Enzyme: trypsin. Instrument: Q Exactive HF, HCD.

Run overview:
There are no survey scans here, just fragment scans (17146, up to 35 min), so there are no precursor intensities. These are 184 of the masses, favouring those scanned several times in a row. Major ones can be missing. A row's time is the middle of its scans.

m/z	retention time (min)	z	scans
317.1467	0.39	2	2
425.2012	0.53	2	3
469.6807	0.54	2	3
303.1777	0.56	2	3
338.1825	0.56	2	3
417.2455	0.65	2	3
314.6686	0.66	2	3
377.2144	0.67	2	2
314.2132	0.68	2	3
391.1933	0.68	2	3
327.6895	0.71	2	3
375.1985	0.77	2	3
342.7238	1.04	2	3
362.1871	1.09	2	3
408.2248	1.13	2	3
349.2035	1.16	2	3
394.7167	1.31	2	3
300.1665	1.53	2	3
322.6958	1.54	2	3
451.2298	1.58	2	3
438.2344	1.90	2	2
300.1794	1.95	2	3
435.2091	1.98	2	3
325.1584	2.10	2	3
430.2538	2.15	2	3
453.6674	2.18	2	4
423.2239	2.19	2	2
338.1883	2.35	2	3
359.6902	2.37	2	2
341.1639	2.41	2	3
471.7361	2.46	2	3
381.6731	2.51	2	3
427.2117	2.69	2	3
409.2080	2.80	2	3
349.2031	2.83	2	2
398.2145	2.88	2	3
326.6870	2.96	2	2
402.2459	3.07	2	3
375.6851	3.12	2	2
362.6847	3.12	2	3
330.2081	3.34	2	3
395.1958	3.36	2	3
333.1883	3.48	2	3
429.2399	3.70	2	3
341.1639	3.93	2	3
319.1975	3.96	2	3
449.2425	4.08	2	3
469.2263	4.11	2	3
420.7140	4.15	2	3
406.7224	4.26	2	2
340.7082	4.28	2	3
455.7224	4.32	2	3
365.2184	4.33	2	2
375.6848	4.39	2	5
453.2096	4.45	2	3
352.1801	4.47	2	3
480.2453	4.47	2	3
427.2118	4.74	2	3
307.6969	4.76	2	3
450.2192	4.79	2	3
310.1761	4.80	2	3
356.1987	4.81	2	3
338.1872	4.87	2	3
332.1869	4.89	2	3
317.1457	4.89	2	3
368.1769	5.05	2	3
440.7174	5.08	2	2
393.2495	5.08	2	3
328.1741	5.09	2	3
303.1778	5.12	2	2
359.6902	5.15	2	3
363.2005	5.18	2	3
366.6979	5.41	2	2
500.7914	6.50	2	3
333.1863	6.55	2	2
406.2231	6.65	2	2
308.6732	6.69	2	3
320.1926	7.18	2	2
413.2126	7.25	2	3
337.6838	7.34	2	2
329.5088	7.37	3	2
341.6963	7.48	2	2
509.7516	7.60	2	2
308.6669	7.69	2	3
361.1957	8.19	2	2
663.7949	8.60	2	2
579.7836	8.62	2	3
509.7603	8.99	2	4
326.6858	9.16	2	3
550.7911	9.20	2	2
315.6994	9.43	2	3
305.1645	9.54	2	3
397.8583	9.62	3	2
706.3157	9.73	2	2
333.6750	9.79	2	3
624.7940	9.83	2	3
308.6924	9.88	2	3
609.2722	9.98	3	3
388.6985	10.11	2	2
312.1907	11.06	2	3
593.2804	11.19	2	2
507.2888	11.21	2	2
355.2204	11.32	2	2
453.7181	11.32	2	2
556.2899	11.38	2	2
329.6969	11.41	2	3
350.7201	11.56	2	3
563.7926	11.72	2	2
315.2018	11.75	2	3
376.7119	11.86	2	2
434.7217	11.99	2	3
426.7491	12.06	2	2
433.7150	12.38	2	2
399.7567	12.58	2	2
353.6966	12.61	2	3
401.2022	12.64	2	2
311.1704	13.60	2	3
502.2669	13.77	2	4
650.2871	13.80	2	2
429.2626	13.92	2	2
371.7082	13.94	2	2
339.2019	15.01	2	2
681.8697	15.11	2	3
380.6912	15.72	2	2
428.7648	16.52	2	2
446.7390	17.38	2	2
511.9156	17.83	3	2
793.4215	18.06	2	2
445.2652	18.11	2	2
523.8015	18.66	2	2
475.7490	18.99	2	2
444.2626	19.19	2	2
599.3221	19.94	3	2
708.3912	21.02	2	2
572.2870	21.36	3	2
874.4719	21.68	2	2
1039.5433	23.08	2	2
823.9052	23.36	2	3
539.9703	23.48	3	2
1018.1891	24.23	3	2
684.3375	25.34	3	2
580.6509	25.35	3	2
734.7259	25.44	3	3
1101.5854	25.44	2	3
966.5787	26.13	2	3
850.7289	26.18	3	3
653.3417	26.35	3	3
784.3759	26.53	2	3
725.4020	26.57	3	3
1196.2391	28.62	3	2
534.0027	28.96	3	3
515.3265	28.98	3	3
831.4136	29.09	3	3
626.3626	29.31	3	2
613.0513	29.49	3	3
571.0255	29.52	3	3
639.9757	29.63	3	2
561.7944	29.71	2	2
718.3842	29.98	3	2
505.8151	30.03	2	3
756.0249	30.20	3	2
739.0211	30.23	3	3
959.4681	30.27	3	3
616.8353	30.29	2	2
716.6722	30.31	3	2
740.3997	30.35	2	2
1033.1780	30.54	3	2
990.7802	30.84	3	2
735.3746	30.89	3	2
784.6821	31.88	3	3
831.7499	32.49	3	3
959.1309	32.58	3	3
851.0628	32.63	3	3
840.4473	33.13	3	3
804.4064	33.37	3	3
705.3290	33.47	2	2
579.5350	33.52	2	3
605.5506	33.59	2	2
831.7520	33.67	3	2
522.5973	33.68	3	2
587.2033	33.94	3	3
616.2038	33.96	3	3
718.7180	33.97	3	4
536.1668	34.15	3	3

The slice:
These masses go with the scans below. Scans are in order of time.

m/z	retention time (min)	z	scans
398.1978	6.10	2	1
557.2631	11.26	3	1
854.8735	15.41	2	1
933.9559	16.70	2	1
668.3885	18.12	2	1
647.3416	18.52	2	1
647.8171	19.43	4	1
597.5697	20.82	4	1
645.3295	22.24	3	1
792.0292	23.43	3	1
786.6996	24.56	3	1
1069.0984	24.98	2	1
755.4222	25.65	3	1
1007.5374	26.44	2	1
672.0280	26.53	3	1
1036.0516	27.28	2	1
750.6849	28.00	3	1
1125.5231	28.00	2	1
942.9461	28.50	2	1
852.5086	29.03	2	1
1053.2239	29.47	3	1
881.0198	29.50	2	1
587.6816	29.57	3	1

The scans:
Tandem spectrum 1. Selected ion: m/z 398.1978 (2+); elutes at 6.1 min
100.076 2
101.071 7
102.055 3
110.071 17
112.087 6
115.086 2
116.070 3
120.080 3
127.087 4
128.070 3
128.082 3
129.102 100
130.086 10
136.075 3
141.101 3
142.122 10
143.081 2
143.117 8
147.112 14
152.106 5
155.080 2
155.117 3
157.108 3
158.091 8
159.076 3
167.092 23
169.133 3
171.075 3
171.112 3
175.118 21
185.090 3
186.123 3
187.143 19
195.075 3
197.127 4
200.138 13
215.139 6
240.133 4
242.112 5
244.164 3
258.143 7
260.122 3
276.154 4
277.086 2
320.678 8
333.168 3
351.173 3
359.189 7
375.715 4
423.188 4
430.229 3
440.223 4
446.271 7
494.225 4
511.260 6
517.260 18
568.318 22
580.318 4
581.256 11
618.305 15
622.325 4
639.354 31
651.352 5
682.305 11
Annotated peaks:
102.055  immonium E
129.102  y1-H2O
130.086  y1-NH3
147.112  y1
187.143  a2
197.127  b2-H2O
215.139  b2
258.143  y2-H2O
276.154  y2
359.189  y3-CH4SO
423.188  y3
430.229  y4-CH4SO
494.225  y4
517.260  y5-CH4SO
581.256  y5
618.305  y6-CH4SO
682.305  y6
Sequence: ITSAM(ox)EK
Confidence in the match: 99%
Close rivals: -

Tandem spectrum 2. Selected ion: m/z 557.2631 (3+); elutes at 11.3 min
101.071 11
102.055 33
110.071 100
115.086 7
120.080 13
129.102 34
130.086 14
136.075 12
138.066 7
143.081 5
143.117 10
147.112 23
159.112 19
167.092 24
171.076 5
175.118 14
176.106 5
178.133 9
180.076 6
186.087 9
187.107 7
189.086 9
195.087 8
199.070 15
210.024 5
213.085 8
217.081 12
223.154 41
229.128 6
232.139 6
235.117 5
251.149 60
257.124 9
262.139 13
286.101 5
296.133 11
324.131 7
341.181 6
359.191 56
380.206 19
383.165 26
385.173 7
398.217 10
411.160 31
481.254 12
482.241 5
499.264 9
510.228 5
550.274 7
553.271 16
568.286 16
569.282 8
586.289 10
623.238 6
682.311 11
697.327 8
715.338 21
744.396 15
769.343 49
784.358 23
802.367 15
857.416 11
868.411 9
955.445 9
Annotated peaks:
102.055  immonium E
110.071  immonium H
120.080  immonium F
129.102  y1-H2O
130.086  y1-NH3
147.112  y1
159.112  internal-SV-CO
167.092  internal-GH-CO
171.076  internal-TS-H2O
187.107  internal-SV
189.086  internal-TS
195.087  internal-GH
199.070  internal-SE-H2O
213.085  internal-PD
217.081  internal-SE
223.154  a2
235.117  internal-HP
251.149  b2
262.139  y2
324.131  internal-EGH
341.181  y3-H2O
359.191  y3
380.206  b3-H2O
385.173  y7^2
398.217  b3
411.160  internal-SEGH
481.254  b4-H2O
499.264  b4
553.271  y5
568.286  b5-H2O
586.289  b5
682.311  y6
697.327  b6-H2O
715.338  b6
769.343  y7
784.358  b7-H2O
802.367  b7
868.411  y8
955.445  y9
Sequence: HLFTSESVSEGHPDK
Confidence in the match: 99%
Close rivals: -

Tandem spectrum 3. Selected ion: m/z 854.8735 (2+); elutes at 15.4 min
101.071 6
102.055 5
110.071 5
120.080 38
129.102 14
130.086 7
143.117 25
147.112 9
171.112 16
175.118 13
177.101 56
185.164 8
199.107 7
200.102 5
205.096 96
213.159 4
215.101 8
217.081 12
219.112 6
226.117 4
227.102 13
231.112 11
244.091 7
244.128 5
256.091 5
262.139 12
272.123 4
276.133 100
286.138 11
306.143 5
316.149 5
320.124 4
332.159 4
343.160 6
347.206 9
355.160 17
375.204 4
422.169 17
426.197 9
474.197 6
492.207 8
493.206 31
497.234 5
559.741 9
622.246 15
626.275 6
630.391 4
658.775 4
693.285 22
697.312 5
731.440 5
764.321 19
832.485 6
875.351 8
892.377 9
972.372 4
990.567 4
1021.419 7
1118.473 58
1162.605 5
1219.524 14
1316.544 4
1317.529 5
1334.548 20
Annotated peaks:
101.071  immonium Q
102.055  immonium E
120.080  immonium F
129.102  y1-H2O
130.086  y1-NH3
143.117  internal-AV-CO
147.112  y1
171.112  internal-AV
177.101  a2
199.107  internal-TP
200.102  internal-QA
205.096  b2
215.101  internal-VD
217.081  internal-DT
219.112  internal-FA
227.102  internal-PE
244.128  y2-H2O
262.139  y2
272.123  internal-AAE
276.133  b3
286.138  internal-AVD
316.149  internal-VDT
343.160  internal-AAEA
347.206  a4
355.160  internal-PEQ
375.204  b4
422.169  y3
426.197  internal-PEQA
493.206  y4
497.234  internal-PEQAA
559.741  y10^2
622.246  y5
626.275  internal-PEQAAE
658.775  y12-H2O^2
693.285  y6
764.321  y7
875.351  y8-NH3
892.377  y8
1021.419  y9
1118.473  y10
1219.524  y11
1316.544  y12-H2O
1317.529  y12-NH3
1334.548  y12
Sequence: GFAVDTPEQAAEAC(cam)DK
Confidence in the match: 99%
Close rivals: -

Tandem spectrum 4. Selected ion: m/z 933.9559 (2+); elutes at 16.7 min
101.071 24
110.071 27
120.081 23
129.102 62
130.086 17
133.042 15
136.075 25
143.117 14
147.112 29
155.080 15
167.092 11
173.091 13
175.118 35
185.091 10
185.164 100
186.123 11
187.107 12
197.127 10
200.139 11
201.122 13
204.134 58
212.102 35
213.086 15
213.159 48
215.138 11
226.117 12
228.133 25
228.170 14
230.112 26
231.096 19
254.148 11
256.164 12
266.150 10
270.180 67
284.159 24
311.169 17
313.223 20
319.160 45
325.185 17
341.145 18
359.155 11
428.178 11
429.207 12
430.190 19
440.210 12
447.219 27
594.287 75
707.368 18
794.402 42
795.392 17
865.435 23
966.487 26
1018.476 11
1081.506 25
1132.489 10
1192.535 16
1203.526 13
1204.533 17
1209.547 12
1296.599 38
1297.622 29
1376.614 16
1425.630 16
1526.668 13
Annotated peaks:
101.071  immonium Q
120.081  immonium F
129.102  y1-H2O
130.086  y1-NH3
147.112  y1
155.080  internal-AT-H2O
173.091  internal-AT
185.164  a2
186.123  y2-H2O
187.107  y2-NH3
201.122  internal-SI
204.134  y2
212.102  internal-GAT-H2O
213.086  internal-TE-H2O
213.159  b2
228.133  internal-VGA
230.112  internal-GAT
231.096  internal-TE
270.180  b3
319.160  y3
359.155  internal-GATE
429.207  y4-H2O
430.190  y4-NH3
447.219  y4
594.287  y5
707.368  y6
794.402  y7
865.435  y8
966.487  y9
1081.506  y10
1192.535  y11-NH3
1296.599  y12
1425.630  y13
1526.668  y14
Sequence: IVGATESQDTASIFQDGK
Confidence in the match: 99%
Close rivals: -

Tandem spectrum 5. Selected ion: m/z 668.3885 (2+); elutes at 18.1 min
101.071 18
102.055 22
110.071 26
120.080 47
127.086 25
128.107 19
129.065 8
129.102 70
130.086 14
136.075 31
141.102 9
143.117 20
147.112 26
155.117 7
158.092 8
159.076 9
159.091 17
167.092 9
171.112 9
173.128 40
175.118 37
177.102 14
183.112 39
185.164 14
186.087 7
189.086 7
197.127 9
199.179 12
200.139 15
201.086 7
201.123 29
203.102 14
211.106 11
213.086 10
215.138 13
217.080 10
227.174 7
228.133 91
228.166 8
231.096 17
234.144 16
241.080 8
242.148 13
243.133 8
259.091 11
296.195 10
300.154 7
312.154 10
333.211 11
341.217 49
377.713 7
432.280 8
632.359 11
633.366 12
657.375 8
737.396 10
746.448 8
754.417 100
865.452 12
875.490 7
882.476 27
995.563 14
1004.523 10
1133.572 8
Annotated peaks:
101.071  immonium Q
158.092  y1-NH3
175.118  y1
200.139  a2
211.106  b2-NH3
228.133  b2
341.217  b3
377.713  y7^2
737.396  y7-NH3
754.417  y7
865.452  y8-NH3
882.476  y8
995.563  y9
Sequence: LNLLQPPNATVR
Confidence in the match: 99%
Close rivals: -

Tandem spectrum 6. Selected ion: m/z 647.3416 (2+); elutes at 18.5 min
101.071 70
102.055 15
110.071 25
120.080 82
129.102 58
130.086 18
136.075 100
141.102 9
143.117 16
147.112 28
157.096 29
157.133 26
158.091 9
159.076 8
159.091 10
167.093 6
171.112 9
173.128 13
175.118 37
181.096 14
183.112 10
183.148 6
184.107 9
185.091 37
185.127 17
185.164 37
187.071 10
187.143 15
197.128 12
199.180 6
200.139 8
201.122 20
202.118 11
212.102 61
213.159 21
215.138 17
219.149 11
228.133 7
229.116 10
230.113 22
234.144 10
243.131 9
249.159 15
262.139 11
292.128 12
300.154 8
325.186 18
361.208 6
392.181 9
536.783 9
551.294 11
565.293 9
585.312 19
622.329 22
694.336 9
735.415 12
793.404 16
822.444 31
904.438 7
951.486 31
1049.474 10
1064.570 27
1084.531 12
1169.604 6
Annotated peaks:
101.071  a1
102.055  immonium E
120.080  immonium F
158.091  y1-NH3
175.118  y1
202.118  a2
212.102  b2-H2O
230.113  b2
325.186  b3-H2O
551.294  y4
622.329  y5
735.415  y6
822.444  y7
951.486  y8
1064.570  y9
Sequence: (cam)-ATLESIAFQTR
Confidence in the match: 65%
Close rivals: another sequence or form (prob. 35%)

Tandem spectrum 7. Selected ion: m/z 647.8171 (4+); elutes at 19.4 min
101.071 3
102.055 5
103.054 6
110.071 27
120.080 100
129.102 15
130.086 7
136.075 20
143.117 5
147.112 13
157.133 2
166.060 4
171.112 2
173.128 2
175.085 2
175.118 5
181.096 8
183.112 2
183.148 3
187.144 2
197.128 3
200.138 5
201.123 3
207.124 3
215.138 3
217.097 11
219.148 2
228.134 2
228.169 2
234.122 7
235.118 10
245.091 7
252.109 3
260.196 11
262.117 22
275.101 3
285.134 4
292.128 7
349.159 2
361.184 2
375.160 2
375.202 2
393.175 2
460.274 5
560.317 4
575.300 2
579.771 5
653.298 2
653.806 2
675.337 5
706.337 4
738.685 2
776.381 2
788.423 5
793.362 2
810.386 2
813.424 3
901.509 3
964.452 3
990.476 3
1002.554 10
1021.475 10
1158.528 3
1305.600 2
Annotated peaks:
102.055  immonium E
110.071  immonium H
120.080  immonium F
129.102  y1-H2O
130.086  y1-NH3
147.112  y1
173.128  internal-SL-CO
183.112  internal-SL-H2O
200.138  internal-NL-CO
201.123  internal-SL
207.124  internal-PH-CO
228.134  internal-NL
234.122  a2
235.118  internal-PH
245.091  b2-NH3
252.109  internal-HN
260.196  y2
262.117  b2
285.134  internal-FH
349.159  internal-PHN
361.184  internal-NFV
375.202  b3
460.274  y4
575.300  y5
579.771  y12^2
653.298  y13^2
706.337  y20^3
738.685  y21^3
793.362  b7-NH3
810.386  b7
964.452  y10
990.476  y19^2
1021.475  y11
1158.528  y12
1305.600  y13
Sequence: FNLPHNSLNFVFHGGSGSTDAEIK
Confidence in the match: 99%
Close rivals: -

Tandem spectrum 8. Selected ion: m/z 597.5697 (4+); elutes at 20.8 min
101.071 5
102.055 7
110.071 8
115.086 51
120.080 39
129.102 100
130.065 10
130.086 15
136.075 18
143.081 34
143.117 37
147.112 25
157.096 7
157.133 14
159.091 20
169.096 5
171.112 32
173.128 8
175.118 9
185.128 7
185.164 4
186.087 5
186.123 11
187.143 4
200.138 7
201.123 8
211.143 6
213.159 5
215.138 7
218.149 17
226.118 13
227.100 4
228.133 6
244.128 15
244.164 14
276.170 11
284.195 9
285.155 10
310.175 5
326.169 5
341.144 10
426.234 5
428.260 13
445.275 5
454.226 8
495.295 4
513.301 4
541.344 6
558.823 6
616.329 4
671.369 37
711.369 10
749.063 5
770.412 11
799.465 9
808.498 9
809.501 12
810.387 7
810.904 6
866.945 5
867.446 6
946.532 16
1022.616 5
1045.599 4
Annotated peaks:
102.055  immonium E
115.086  a2
120.080  immonium F
129.102  y1-H2O
130.086  y1-NH3
143.081  b2
147.112  y1
159.091  immonium W
200.138  y2-H2O
201.123  y2-NH3
218.149  y2
341.144  internal-PEN
445.275  y4
454.226  internal-PENI
558.823  y10^2
616.329  y11^2
671.369  y6
711.369  y19^3
749.063  y20^3
799.465  y7
866.945  y15^2
867.446  y15^2 M+1
946.532  y8
1045.599  y9
Sequence: AALGVDKIDSWDAVFKPENIAK
Confidence in the match: 99%
Close rivals: -

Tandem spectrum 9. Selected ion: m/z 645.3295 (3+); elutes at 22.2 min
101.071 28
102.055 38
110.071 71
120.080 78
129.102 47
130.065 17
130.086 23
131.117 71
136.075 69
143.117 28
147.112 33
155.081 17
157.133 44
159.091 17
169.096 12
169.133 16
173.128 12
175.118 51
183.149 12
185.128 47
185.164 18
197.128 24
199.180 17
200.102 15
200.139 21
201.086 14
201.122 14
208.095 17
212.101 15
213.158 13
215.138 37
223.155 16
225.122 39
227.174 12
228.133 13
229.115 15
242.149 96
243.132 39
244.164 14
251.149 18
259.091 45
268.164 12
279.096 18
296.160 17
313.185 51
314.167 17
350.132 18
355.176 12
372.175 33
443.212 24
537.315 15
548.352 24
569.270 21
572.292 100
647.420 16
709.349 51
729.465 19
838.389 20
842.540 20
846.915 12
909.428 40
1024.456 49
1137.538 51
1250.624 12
Annotated peaks:
101.071  immonium Q
102.055  immonium E
110.071  immonium H
159.091  immonium W
175.118  y1
225.122  b2-NH3
242.149  b2
296.160  b3-NH3
313.185  b3
314.167  internal-ALE
355.176  y5^2
372.175  internal-LEE
443.212  internal-ALEE
569.270  y9^2
572.292  y4
709.349  y5
838.389  y6
846.915  y14^2
909.428  y7
1024.456  y8
1137.538  y9
1250.624  y10
Sequence: IQALEEILDAEHPNWR
Confidence in the match: 99%
Close rivals: -

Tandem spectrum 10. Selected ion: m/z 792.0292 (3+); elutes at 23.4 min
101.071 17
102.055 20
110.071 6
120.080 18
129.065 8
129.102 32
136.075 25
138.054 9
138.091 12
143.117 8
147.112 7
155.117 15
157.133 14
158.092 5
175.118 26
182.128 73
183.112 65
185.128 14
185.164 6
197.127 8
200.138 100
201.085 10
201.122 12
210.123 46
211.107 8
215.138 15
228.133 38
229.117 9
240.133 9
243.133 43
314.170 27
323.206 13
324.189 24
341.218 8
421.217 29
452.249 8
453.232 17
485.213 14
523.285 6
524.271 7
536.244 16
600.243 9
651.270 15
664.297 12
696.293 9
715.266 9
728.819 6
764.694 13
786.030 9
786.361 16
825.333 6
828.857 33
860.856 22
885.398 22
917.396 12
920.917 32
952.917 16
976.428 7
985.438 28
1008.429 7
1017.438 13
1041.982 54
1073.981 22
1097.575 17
Annotated peaks:
101.071  a1
102.055  immonium E
136.075  immonium Y
157.133  internal-AI-CO
158.092  y1-NH3
175.118  y1
185.128  internal-AI
200.138  a2
201.085  internal-EA
201.122  internal-LD-CO
210.123  b2-H2O
211.107  b2-NH3
215.138  internal-LE-CO
228.133  b2
229.117  internal-LD
243.133  internal-LE
314.170  internal-LEA
323.206  b3-H2O
324.189  b3-NH3
341.218  b3
421.217  y3-CH4SO
452.249  b4-H2O
453.232  b4-NH3
485.213  y3
523.285  b5-H2O
524.271  b5-NH3
536.244  y4-CH4SO
600.243  y4
651.270  y5-CH4SO
664.297  y10-CH4SO^2
696.293  y10^2
715.266  y5
786.030  parent-H2O^3
786.361  parent-NH3^3
825.333  y12^2
828.857  y13-CH4SO^2
860.856  y13^2
885.398  y14-CH4SO^2
917.396  y14^2
920.917  y15-CH4SO^2
952.917  y15^2
985.438  y16-CH4SO^2
1008.429  y16-H2O^2
1017.438  y16^2
1041.982  y17-CH4SO^2
1073.981  y17^2
Sequence: QVLEAIAEEYRELDDDYM(ox)R
Confidence in the match: 99%
Close rivals: -

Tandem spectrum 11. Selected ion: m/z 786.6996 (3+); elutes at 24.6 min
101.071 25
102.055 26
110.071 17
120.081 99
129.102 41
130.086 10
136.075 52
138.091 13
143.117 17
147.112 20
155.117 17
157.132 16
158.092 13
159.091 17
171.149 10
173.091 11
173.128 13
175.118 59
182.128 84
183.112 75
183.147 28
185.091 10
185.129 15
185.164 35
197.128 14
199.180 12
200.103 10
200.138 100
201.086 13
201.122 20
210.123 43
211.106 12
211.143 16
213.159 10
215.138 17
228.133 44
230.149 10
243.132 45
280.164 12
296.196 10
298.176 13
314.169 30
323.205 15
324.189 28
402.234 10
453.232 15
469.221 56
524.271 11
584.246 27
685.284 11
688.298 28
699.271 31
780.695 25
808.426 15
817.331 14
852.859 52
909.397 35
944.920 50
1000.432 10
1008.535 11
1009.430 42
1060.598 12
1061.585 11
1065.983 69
Relative to scan 10, this peptide measures about 15.99 Da lighter. Recurring here: that scan's b2 and y1. Moved by the same mass, divided by the ion's charge: that scan's y3 to 469.221, y4 to 584.246, y5 to 699.271, y10^2 to 688.298, y12^2 to 817.331.
Annotated peaks:
101.071  a1
102.055  immonium E
136.075  immonium Y
157.132  internal-AI-CO
158.092  y1-NH3
173.091  internal-EA-CO
175.118  y1
185.129  internal-AI
185.164  internal-VL-CO
200.138  a2
201.086  internal-EA
210.123  b2-H2O
211.106  b2-NH3
213.159  internal-VL
215.138  internal-LE-CO
228.133  b2
243.132  internal-LE
314.169  internal-LEA
323.205  b3-H2O
324.189  b3-NH3
453.232  b4-NH3
469.221  y3
524.271  b5-NH3
584.246  y4
688.298  y10^2
699.271  y5
780.695  parent-H2O^3
817.331  y12^2
852.859  y13^2
909.397  y14^2
944.920  y15^2
1000.432  y16-H2O^2
1009.430  y16^2
1065.983  y17^2
Sequence: QVLEAIAEEYRELDDDYMR
Confidence in the match: 99%
Close rivals: -

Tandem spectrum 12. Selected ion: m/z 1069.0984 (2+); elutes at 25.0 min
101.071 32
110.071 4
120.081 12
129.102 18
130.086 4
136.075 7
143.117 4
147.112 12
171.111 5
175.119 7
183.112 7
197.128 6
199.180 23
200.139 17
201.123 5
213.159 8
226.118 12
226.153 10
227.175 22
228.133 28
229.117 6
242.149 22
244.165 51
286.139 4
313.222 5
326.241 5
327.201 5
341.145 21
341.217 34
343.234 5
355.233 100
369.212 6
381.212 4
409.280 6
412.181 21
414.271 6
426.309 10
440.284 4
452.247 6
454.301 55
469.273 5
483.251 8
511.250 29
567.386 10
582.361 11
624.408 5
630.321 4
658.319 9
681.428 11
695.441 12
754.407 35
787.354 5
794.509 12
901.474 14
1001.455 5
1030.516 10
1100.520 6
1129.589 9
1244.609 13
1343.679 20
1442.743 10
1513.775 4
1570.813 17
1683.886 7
Annotated peaks:
101.071  immonium Q
120.081  immonium F
129.102  y1-H2O
130.086  y1-NH3
143.117  internal-IG-CO
147.112  y1
171.111  internal-IG
197.128  internal-VP
199.180  a2
200.139  internal-QV-CO
201.123  internal-VE-CO
213.159  internal-VI
226.118  internal-PQ
226.153  y2-H2O
227.175  b2
228.133  internal-QV
229.117  internal-VE
242.149  internal-IQ
244.165  y2
286.139  internal-DAV
327.201  internal-GAVV
341.145  internal-PQD
341.217  internal-IQV
343.234  y3
355.233  b3
412.181  internal-PQDA
414.271  y4
454.301  b4
511.250  internal-PQDAV
567.386  b5
624.408  b6
695.441  b7
754.407  y7
794.509  b8
901.474  y8
1030.516  y9
1129.589  y10
1244.609  y11
1343.679  y12
1442.743  y13
1513.775  y14
1570.813  y15
1683.886  y16
Sequence: IIQVIGAVVDVEFPQDAVPK
Confidence in the match: 99%
Close rivals: -

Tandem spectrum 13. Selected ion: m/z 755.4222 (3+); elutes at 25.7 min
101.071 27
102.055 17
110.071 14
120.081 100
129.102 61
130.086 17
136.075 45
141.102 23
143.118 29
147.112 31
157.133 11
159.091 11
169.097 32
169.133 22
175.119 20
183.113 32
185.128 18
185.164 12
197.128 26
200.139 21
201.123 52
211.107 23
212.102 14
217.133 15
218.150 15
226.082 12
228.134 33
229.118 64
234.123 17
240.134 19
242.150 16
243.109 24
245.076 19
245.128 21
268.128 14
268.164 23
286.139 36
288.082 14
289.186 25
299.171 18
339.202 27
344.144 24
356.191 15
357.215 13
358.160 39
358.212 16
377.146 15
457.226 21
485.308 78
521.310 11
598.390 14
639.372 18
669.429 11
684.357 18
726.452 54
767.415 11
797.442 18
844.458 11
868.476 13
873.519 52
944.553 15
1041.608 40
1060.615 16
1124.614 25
Annotated peaks:
101.071  immonium Q
102.055  immonium E
120.081  immonium F
129.102  y1-H2O
130.086  y1-NH3
141.102  internal-PA-CO
147.112  y1
157.133  internal-IA-CO
169.097  internal-PA
169.133  internal-PV-CO
185.128  internal-IA
197.128  internal-PV
200.139  y2-H2O
201.123  a2
211.107  b2-H2O
212.102  internal-NP
218.150  y2
228.134  internal-LN
229.118  b2
242.150  internal-LQ
243.109  internal-QN
245.076  internal-DE
268.164  internal-PVA
289.186  y3
299.171  internal-NIA
339.202  internal-GALP
344.144  internal-DEV
356.191  internal-LQN
358.160  b3
457.226  b4
485.308  y5
521.310  y11^2
598.390  y6
669.429  y7
684.357  b6
726.452  y8
797.442  b7
868.476  b8
873.519  y9
944.553  y10
1041.608  y11
Sequence: IDEVLNIALQNPAFGALPVAAK
Confidence in the match: 99%
Close rivals: -

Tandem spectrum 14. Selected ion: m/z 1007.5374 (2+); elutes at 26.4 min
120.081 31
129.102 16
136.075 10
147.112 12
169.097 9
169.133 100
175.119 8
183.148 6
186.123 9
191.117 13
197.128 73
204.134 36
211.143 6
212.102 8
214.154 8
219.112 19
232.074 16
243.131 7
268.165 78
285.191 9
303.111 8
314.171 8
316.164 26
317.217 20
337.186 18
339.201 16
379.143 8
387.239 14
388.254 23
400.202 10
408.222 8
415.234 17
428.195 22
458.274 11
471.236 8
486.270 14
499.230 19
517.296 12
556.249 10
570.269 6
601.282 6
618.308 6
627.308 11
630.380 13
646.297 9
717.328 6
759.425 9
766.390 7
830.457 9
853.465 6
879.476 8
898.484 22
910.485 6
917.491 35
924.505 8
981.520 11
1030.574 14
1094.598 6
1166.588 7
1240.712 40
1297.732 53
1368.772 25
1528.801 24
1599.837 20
Annotated peaks:
120.081  immonium F
129.102  y1-H2O
147.112  y1
169.097  internal-AP
169.133  internal-PV-CO
183.148  internal-PL-CO
186.123  y2-H2O
191.117  a2
197.128  internal-PV
204.134  y2
211.143  internal-PL
219.112  b2
232.074  internal-AC(cam)
243.131  internal-EL
268.165  internal-APV
303.111  internal-AC(cam)A
314.171  internal-AEL
316.164  b3
317.217  y3
339.201  internal-APVA
387.239  a4
388.254  y4
415.234  b4
428.195  internal-PVAC(cam)
458.274  a5
486.270  b5
499.230  internal-PVAC(cam)A
517.296  y5
618.308  a6
630.380  y6
646.297  b6
759.425  y7
830.457  y8
898.484  y18^2
917.491  y9
1030.574  y10
1240.712  y12
1297.732  y13
1368.772  y14
1528.801  y15
1599.837  y16
Sequence: FAPVAC(cam)AGPLLSAELEALGK
Confidence in the match: 99%
Close rivals: -

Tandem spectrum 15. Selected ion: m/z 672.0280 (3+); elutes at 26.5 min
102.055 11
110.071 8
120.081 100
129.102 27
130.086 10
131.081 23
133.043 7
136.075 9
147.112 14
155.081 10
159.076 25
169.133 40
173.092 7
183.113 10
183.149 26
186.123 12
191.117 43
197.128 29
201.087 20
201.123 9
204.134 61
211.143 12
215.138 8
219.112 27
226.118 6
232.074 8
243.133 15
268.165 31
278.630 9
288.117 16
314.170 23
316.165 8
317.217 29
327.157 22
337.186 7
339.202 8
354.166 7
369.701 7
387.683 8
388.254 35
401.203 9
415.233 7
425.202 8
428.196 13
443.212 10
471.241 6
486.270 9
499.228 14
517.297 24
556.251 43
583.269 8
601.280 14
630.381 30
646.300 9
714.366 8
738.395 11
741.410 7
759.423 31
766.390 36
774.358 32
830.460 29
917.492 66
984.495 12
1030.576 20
The same neutral mass as scan 14, in a different charge state and at about the same time. Shared peaks include that scan's y3, y4, y5, y6, y7, y8, y9 and y10.
Annotated peaks:
102.055  immonium E
120.081  immonium F
129.102  y1-H2O
130.086  y1-NH3
131.081  internal-SA-CO
133.043  immonium C(cam)
147.112  y1
155.081  internal-GP
159.076  internal-SA
169.133  internal-PV-CO
173.092  internal-AE-CO
183.113  internal-LS-H2O
183.149  internal-PL-CO
186.123  y2-H2O
191.117  a2
197.128  internal-PV
201.087  internal-AE
201.123  internal-LS
204.134  y2
211.143  internal-PL
215.138  internal-EL-CO
219.112  b2
226.118  internal-AGP
232.074  internal-AC(cam)
243.133  internal-EL
268.165  internal-APV
288.117  internal-SAE
314.170  internal-AEL
316.165  b3
317.217  y3
339.202  internal-APVA
388.254  y4
401.203  internal-LSAE
415.233  b4
428.196  internal-PVAC(cam)
443.212  internal-AELE
486.270  b5
517.297  y5
556.251  internal-PVAC(cam)AG
630.381  y6
646.300  b6
741.410  y7-H2O
759.423  y7
774.358  b8
830.460  y8
917.492  y9
984.495  b10
1030.576  y10
Sequence: FAPVAC(cam)AGPLLSAELEALGK
Confidence in the match: 99%
Close rivals: -

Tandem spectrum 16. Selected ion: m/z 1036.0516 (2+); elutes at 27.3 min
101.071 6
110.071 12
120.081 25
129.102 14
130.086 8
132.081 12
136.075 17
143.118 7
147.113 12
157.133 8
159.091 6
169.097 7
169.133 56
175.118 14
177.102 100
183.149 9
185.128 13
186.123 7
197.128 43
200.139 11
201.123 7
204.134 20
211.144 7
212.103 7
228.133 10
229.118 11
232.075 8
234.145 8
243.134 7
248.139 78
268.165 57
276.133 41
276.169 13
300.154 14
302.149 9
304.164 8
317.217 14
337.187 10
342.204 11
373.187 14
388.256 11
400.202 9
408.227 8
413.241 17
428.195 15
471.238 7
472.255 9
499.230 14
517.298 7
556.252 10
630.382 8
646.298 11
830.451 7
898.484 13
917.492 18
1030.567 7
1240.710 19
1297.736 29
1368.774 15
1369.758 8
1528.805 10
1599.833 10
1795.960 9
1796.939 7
Annotated peaks:
120.081  immonium F
129.102  y1-H2O
130.086  y1-NH3
147.113  y1
157.133  internal-AL-CO
169.097  internal-AP
169.133  internal-PV-CO
177.102  a1
183.149  internal-PL-CO
185.128  internal-AL
186.123  y2-H2O
197.128  internal-PV
201.123  internal-LS
204.134  y2
211.144  internal-PL
232.075  internal-AC(cam)
243.134  internal-EL
248.139  a2
268.165  internal-APV
276.133  b2
317.217  y3
373.187  b3
388.256  y4
428.195  internal-PVAC(cam)
472.255  b4
499.230  internal-PVAC(cam)A
517.298  y5
556.252  internal-PVAC(cam)AG
630.382  y6
898.484  y18^2
917.492  y9
1240.710  y12
1297.736  y13
1368.774  y14
1528.805  y15
1599.833  y16
1795.960  y18
Sequence: (cam)-FAPVAC(cam)AGPLLSAELEALGK
Confidence in the match: 40%
Close rivals: another sequence or form (prob. 60%)

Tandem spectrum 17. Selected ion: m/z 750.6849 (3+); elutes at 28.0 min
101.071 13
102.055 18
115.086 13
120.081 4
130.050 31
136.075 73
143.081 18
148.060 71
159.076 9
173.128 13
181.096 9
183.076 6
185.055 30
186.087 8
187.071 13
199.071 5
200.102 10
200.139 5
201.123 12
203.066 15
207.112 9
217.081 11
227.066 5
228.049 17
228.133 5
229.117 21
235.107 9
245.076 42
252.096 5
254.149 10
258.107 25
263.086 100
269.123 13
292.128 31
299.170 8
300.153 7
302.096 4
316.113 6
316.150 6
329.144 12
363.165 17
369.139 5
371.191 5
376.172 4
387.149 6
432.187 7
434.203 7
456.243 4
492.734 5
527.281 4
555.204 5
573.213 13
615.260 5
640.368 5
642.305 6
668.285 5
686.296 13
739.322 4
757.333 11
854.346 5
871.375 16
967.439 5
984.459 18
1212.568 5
Annotated peaks:
101.071  immonium Q
102.055  immonium E
115.086  a2
130.050  y1-H2O
136.075  immonium Y
143.081  b2
148.060  y1
159.076  internal-AS
173.128  internal-SI-CO
186.087  internal-AN
187.071  internal-AD
200.102  internal-QA
200.139  internal-NL-CO
201.123  internal-SI
207.112  internal-AY-CO
228.133  internal-NL
229.117  internal-LD
235.107  internal-AY
245.076  y2-H2O
258.107  b3
263.086  y2
292.128  internal-YQ
299.170  internal-LAN
300.153  internal-GEL
302.096  internal-DEG
316.113  internal-ADE
316.150  internal-SID
329.144  internal-DAAA
363.165  internal-AYQ
369.139  b4-H2O
371.191  internal-GELA
376.172  y3
387.149  b4
434.203  internal-AAYQ
456.243  internal-NLLD
555.204  b6-H2O
573.213  b6
668.285  b7-H2O
686.296  b7
739.322  b8-H2O
757.333  b8
854.346  b9-NH3
871.375  b9
967.439  y9
984.459  b10
1212.568  b12
Sequence: AADEGELANLLDAAAYQASIDE
Confidence in the match: 99%
Close rivals: -

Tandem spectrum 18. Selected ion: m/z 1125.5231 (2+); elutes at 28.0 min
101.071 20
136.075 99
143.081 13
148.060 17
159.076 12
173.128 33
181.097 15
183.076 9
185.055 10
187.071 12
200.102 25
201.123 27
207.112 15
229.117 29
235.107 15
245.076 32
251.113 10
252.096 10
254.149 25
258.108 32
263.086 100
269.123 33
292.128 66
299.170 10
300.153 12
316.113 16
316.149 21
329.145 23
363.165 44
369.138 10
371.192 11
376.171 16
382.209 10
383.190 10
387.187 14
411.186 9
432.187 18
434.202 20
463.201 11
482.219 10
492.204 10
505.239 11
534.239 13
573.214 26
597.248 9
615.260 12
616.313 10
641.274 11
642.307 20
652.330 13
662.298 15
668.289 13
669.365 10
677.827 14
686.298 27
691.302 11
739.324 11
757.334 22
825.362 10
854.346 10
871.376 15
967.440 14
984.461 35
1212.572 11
Same neutral mass as scan 17, in a different charge state and at about the same time. The peaks in common include that scan's b8, b9, b10, b12, y1, y2, y3 and y9.
Annotated peaks:
101.071  immonium Q
136.075  immonium Y
143.081  b2
148.060  y1
159.076  internal-AS
173.128  internal-SI-CO
187.071  internal-AD
200.102  internal-QA
201.123  internal-SI
207.112  internal-AY-CO
229.117  internal-LD
235.107  internal-AY
245.076  y2-H2O
258.108  b3
263.086  y2
292.128  internal-YQ
299.170  internal-LAN
300.153  internal-GEL
316.113  internal-ADE
316.149  internal-SID
329.145  internal-DAAA
363.165  internal-AYQ
369.138  b4-H2O
371.192  internal-GELA
376.171  y3
387.187  internal-ASID
434.202  internal-AAYQ
463.201  y4
534.239  y5
573.214  b6
662.298  y6
668.289  b7-H2O
686.298  b7
739.324  b8-H2O
757.334  b8
825.362  y7
854.346  b9-NH3
871.376  b9
967.440  y9
984.461  b10
1212.572  b12
Sequence: AADEGELANLLDAAAYQASIDE
Confidence in the match: 99%
Close rivals: -

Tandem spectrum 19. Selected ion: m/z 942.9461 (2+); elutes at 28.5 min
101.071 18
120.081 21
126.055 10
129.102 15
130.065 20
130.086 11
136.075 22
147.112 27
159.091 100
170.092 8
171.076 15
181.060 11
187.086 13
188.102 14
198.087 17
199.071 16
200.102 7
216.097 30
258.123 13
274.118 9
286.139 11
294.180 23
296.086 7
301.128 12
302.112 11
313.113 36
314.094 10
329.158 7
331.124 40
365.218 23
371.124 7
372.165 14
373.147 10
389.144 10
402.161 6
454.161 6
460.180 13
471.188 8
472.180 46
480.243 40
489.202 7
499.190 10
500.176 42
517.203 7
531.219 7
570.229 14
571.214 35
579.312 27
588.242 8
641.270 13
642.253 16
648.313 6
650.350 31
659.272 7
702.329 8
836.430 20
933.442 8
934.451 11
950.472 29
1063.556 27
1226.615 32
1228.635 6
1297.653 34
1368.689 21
Annotated peaks:
101.071  a1
120.081  immonium F
129.102  y1-H2O
130.086  y1-NH3
136.075  immonium Y
147.112  y1
159.091  immonium W
188.102  a2
198.087  b2-H2O
199.071  b2-NH3
216.097  b2
258.123  internal-WA
274.118  internal-DW-CO
286.139  internal-AVD
294.180  y2
301.128  internal-NW
302.112  internal-DW
313.113  b3-H2O
314.094  b3-NH3
329.158  internal-WAA
331.124  b3
365.218  y3
372.165  internal-NWA
373.147  internal-DWA
389.144  internal-SDW
460.180  internal-SDWA
480.243  y4
499.190  b4-H2O
500.176  b4-NH3
517.203  b4
570.229  b5-H2O
571.214  b5-NH3
579.312  y5
588.242  b5
641.270  b6-H2O
642.253  b6-NH3
650.350  y6
659.272  b6
836.430  y7
933.442  y8-NH3
950.472  y8
1063.556  y9
1226.615  y10
1297.653  y11
1368.689  y12
Sequence: QSDWAAYLNWAVDAFK
Confidence in the match: 99%
Close rivals: -

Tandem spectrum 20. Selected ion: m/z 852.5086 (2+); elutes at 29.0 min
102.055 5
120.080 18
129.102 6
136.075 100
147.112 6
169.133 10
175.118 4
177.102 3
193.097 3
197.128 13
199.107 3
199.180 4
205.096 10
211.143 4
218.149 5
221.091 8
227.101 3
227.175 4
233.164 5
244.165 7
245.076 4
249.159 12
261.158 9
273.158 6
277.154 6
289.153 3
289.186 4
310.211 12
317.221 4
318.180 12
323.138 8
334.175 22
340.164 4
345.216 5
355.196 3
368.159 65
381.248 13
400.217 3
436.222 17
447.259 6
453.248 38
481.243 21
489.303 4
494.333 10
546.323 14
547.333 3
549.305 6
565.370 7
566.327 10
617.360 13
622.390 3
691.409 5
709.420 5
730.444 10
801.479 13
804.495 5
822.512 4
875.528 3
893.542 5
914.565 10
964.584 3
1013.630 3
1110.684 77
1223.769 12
Annotated peaks:
120.080  immonium F
129.102  y1-H2O
136.075  immonium Y
147.112  y1
169.133  internal-PV-CO
177.102  a2
193.097  internal-GY-CO
197.128  internal-PV
199.180  internal-IL-CO
205.096  b2
211.143  internal-LP
218.149  y2
221.091  internal-GY
227.175  internal-IL
249.159  internal-YI-CO
277.154  internal-YI
289.186  y3
310.211  internal-LPV
334.175  internal-GYI
340.164  a3
368.159  b3
381.248  internal-PVLA
447.259  internal-GYIL
453.248  a4
481.243  b4
489.303  y5
494.333  internal-PVLAL
546.323  y6
547.333  y12-NH3^2
565.370  internal-PVLALA
617.360  y7
730.444  y8
801.479  y9
914.565  y10
1013.630  y11
1110.684  y12
1223.769  y13
Sequence: FGYILPVLALAGSLAAK
Confidence in the match: 99%
Close rivals: -

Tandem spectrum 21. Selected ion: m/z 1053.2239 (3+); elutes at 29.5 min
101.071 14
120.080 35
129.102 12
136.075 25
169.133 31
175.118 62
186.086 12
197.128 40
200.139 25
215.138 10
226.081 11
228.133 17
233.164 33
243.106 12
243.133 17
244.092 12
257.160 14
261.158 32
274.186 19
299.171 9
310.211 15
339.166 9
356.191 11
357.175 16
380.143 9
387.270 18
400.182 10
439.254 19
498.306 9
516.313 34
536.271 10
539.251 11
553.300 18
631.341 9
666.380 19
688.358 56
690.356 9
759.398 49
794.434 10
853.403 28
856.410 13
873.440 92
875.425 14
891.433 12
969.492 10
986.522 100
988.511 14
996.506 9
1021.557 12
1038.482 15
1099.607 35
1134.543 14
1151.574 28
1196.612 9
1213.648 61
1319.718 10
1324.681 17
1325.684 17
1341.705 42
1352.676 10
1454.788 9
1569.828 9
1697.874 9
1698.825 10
Annotated peaks:
101.071  immonium Q
120.080  immonium F
136.075  immonium Y
169.133  internal-PV-CO
175.118  y1
186.086  internal-NA
197.128  internal-PV
200.139  internal-NL-CO
215.138  internal-IE-CO
226.081  internal-EN-H2O
228.133  internal-NL
233.164  a2
243.106  internal-QN
243.133  internal-IE
244.092  internal-EN
257.160  y2-NH3
261.158  b2
274.186  y2
299.171  internal-LNA
310.211  internal-LPV
339.166  internal-IEN-H2O
356.191  internal-NLQ
357.175  internal-IEN
380.143  internal-YDT
387.270  y3
439.254  internal-PVIE
498.306  y4-H2O
516.313  y4
539.251  b4
631.341  y5
666.380  internal-PVIENL
688.358  y6
759.398  y7
853.403  b7
856.410  y8-NH3
873.440  y8
969.492  y9-NH3
986.522  y9
1038.482  b10
1099.607  y10
1134.543  b11-NH3
1151.574  b11
1196.612  y11-NH3
1213.648  y11
1324.681  y12-NH3
1325.684  y12-NH3 M+1
1341.705  y12
1454.788  y13
1697.874  y15
Sequence: FLYDTNVGAGLPVIENLQNLLNAGDELVR
Confidence in the match: 99%
Close rivals: -

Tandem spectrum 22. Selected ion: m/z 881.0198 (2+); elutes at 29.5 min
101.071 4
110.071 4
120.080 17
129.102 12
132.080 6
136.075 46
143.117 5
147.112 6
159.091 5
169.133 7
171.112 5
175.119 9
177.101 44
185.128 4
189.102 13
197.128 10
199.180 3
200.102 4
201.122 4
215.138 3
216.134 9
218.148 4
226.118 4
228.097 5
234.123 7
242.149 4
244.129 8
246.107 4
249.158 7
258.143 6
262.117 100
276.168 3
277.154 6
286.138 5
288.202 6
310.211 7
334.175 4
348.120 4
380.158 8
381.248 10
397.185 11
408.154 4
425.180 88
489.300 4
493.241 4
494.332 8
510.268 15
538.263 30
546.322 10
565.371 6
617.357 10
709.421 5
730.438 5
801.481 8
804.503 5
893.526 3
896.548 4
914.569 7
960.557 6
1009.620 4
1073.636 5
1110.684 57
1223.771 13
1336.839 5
Against scan 20, the neutral mass is about 57.02 Da heavier. Shared peaks include scan 20's y5, y6, y7, y8, y9, y10, y12 and y13. Moved by the same mass: scan 20's b2 to 262.117, b3 to 425.180, b4 to 538.263.
Annotated peaks:
120.080  immonium F
129.102  y1-H2O
136.075  immonium Y
147.112  y1
169.133  internal-PV-CO
177.101  a1
185.128  internal-LA
197.128  internal-PV
201.122  y2-NH3
218.148  y2
234.123  a2
242.149  internal-LAG
249.158  internal-YI-CO
258.143  internal-GSL
262.117  b2
277.154  internal-YI
310.211  internal-LPV
334.175  internal-GYI
381.248  internal-PVLA
397.185  a3
425.180  b3
489.300  y5
494.332  internal-PVLAL
510.268  a4
538.263  b4
546.322  y6
565.371  internal-PVLALA
617.357  y7
730.438  y8
801.481  y9
896.548  y10-H2O
914.569  y10
960.557  b8
1110.684  y12
1223.771  y13
1336.839  y14
Sequence: (cam)-FGYILPVLALAGSLAAK
Confidence in the match: 75%
Close rivals: another sequence or form (prob. 25%)

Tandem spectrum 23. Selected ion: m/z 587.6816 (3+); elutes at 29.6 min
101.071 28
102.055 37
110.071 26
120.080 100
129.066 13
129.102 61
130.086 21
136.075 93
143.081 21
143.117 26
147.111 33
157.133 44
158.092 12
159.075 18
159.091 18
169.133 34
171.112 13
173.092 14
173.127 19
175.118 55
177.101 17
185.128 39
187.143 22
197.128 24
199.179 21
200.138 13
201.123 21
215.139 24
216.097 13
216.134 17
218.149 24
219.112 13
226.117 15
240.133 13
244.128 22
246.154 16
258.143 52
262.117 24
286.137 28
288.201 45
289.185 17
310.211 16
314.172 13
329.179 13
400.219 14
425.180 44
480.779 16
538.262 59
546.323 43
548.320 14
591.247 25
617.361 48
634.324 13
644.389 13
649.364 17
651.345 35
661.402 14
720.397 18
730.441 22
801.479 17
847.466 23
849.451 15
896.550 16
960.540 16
Compared with scan 20, the neutral mass is about 57.02 Da heavier. Recurring here: that scan's y1, y2, y3, y6, y7, y8 and y9. Shifted by that mass: scan 20's b2 to 262.117, b3 to 425.180, b4 to 538.262.
Annotated peaks:
120.080  immonium F
129.102  y1-H2O
130.086  y1-NH3
136.075  immonium Y
147.111  y1
177.101  a1
200.138  y2-H2O
201.123  y2-NH3
216.097  internal-AGS
218.149  y2
240.133  internal-GSL-H2O
258.143  internal-GSL
262.117  b2
289.185  y3
310.211  internal-LPV
329.179  internal-LAGS
425.180  b3
538.262  b4
546.323  y6
617.361  y7
651.345  b5
730.441  y8
801.479  y9
847.466  b7
896.550  y10-H2O
Sequence: (cam)-FGYILPVLALAGSLAAK
Confidence in the match: 75%
Close rivals: another sequence or form (prob. 25%)

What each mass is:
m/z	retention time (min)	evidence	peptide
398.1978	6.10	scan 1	ITSAM(ox)EK
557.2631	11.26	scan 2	HLFTSESVSEGHPDK
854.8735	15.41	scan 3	GFAVDTPEQAAEAC(cam)DK
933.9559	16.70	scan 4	IVGATESQDTASIFQDGK
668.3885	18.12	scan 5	LNLLQPPNATVR
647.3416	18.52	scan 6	(cam)-ATLESIAFQTR (uncertain)
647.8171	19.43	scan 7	FNLPHNSLNFVFHGGSGSTDAEIK
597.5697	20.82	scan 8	AALGVDKIDSWDAVFKPENIAK
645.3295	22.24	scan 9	IQALEEILDAEHPNWR
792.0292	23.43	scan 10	QVLEAIAEEYRELDDDYM(ox)R
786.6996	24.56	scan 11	QVLEAIAEEYRELDDDYMR
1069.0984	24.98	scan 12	IIQVIGAVVDVEFPQDAVPK
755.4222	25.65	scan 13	IDEVLNIALQNPAFGALPVAAK
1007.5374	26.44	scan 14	FAPVAC(cam)AGPLLSAELEALGK
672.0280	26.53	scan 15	FAPVAC(cam)AGPLLSAELEALGK
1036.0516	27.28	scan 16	(cam)-FAPVAC(cam)AGPLLSAELEALGK (only a guess)
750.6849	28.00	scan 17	AADEGELANLLDAAAYQASIDE
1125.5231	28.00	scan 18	AADEGELANLLDAAAYQASIDE
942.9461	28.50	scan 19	QSDWAAYLNWAVDAFK
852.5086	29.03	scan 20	FGYILPVLALAGSLAAK
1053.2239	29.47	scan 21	FLYDTNVGAGLPVIENLQNLLNAGDELVR
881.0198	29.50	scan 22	(cam)-FGYILPVLALAGSLAAK (uncertain)
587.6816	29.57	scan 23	(cam)-FGYILPVLALAGSLAAK (uncertain)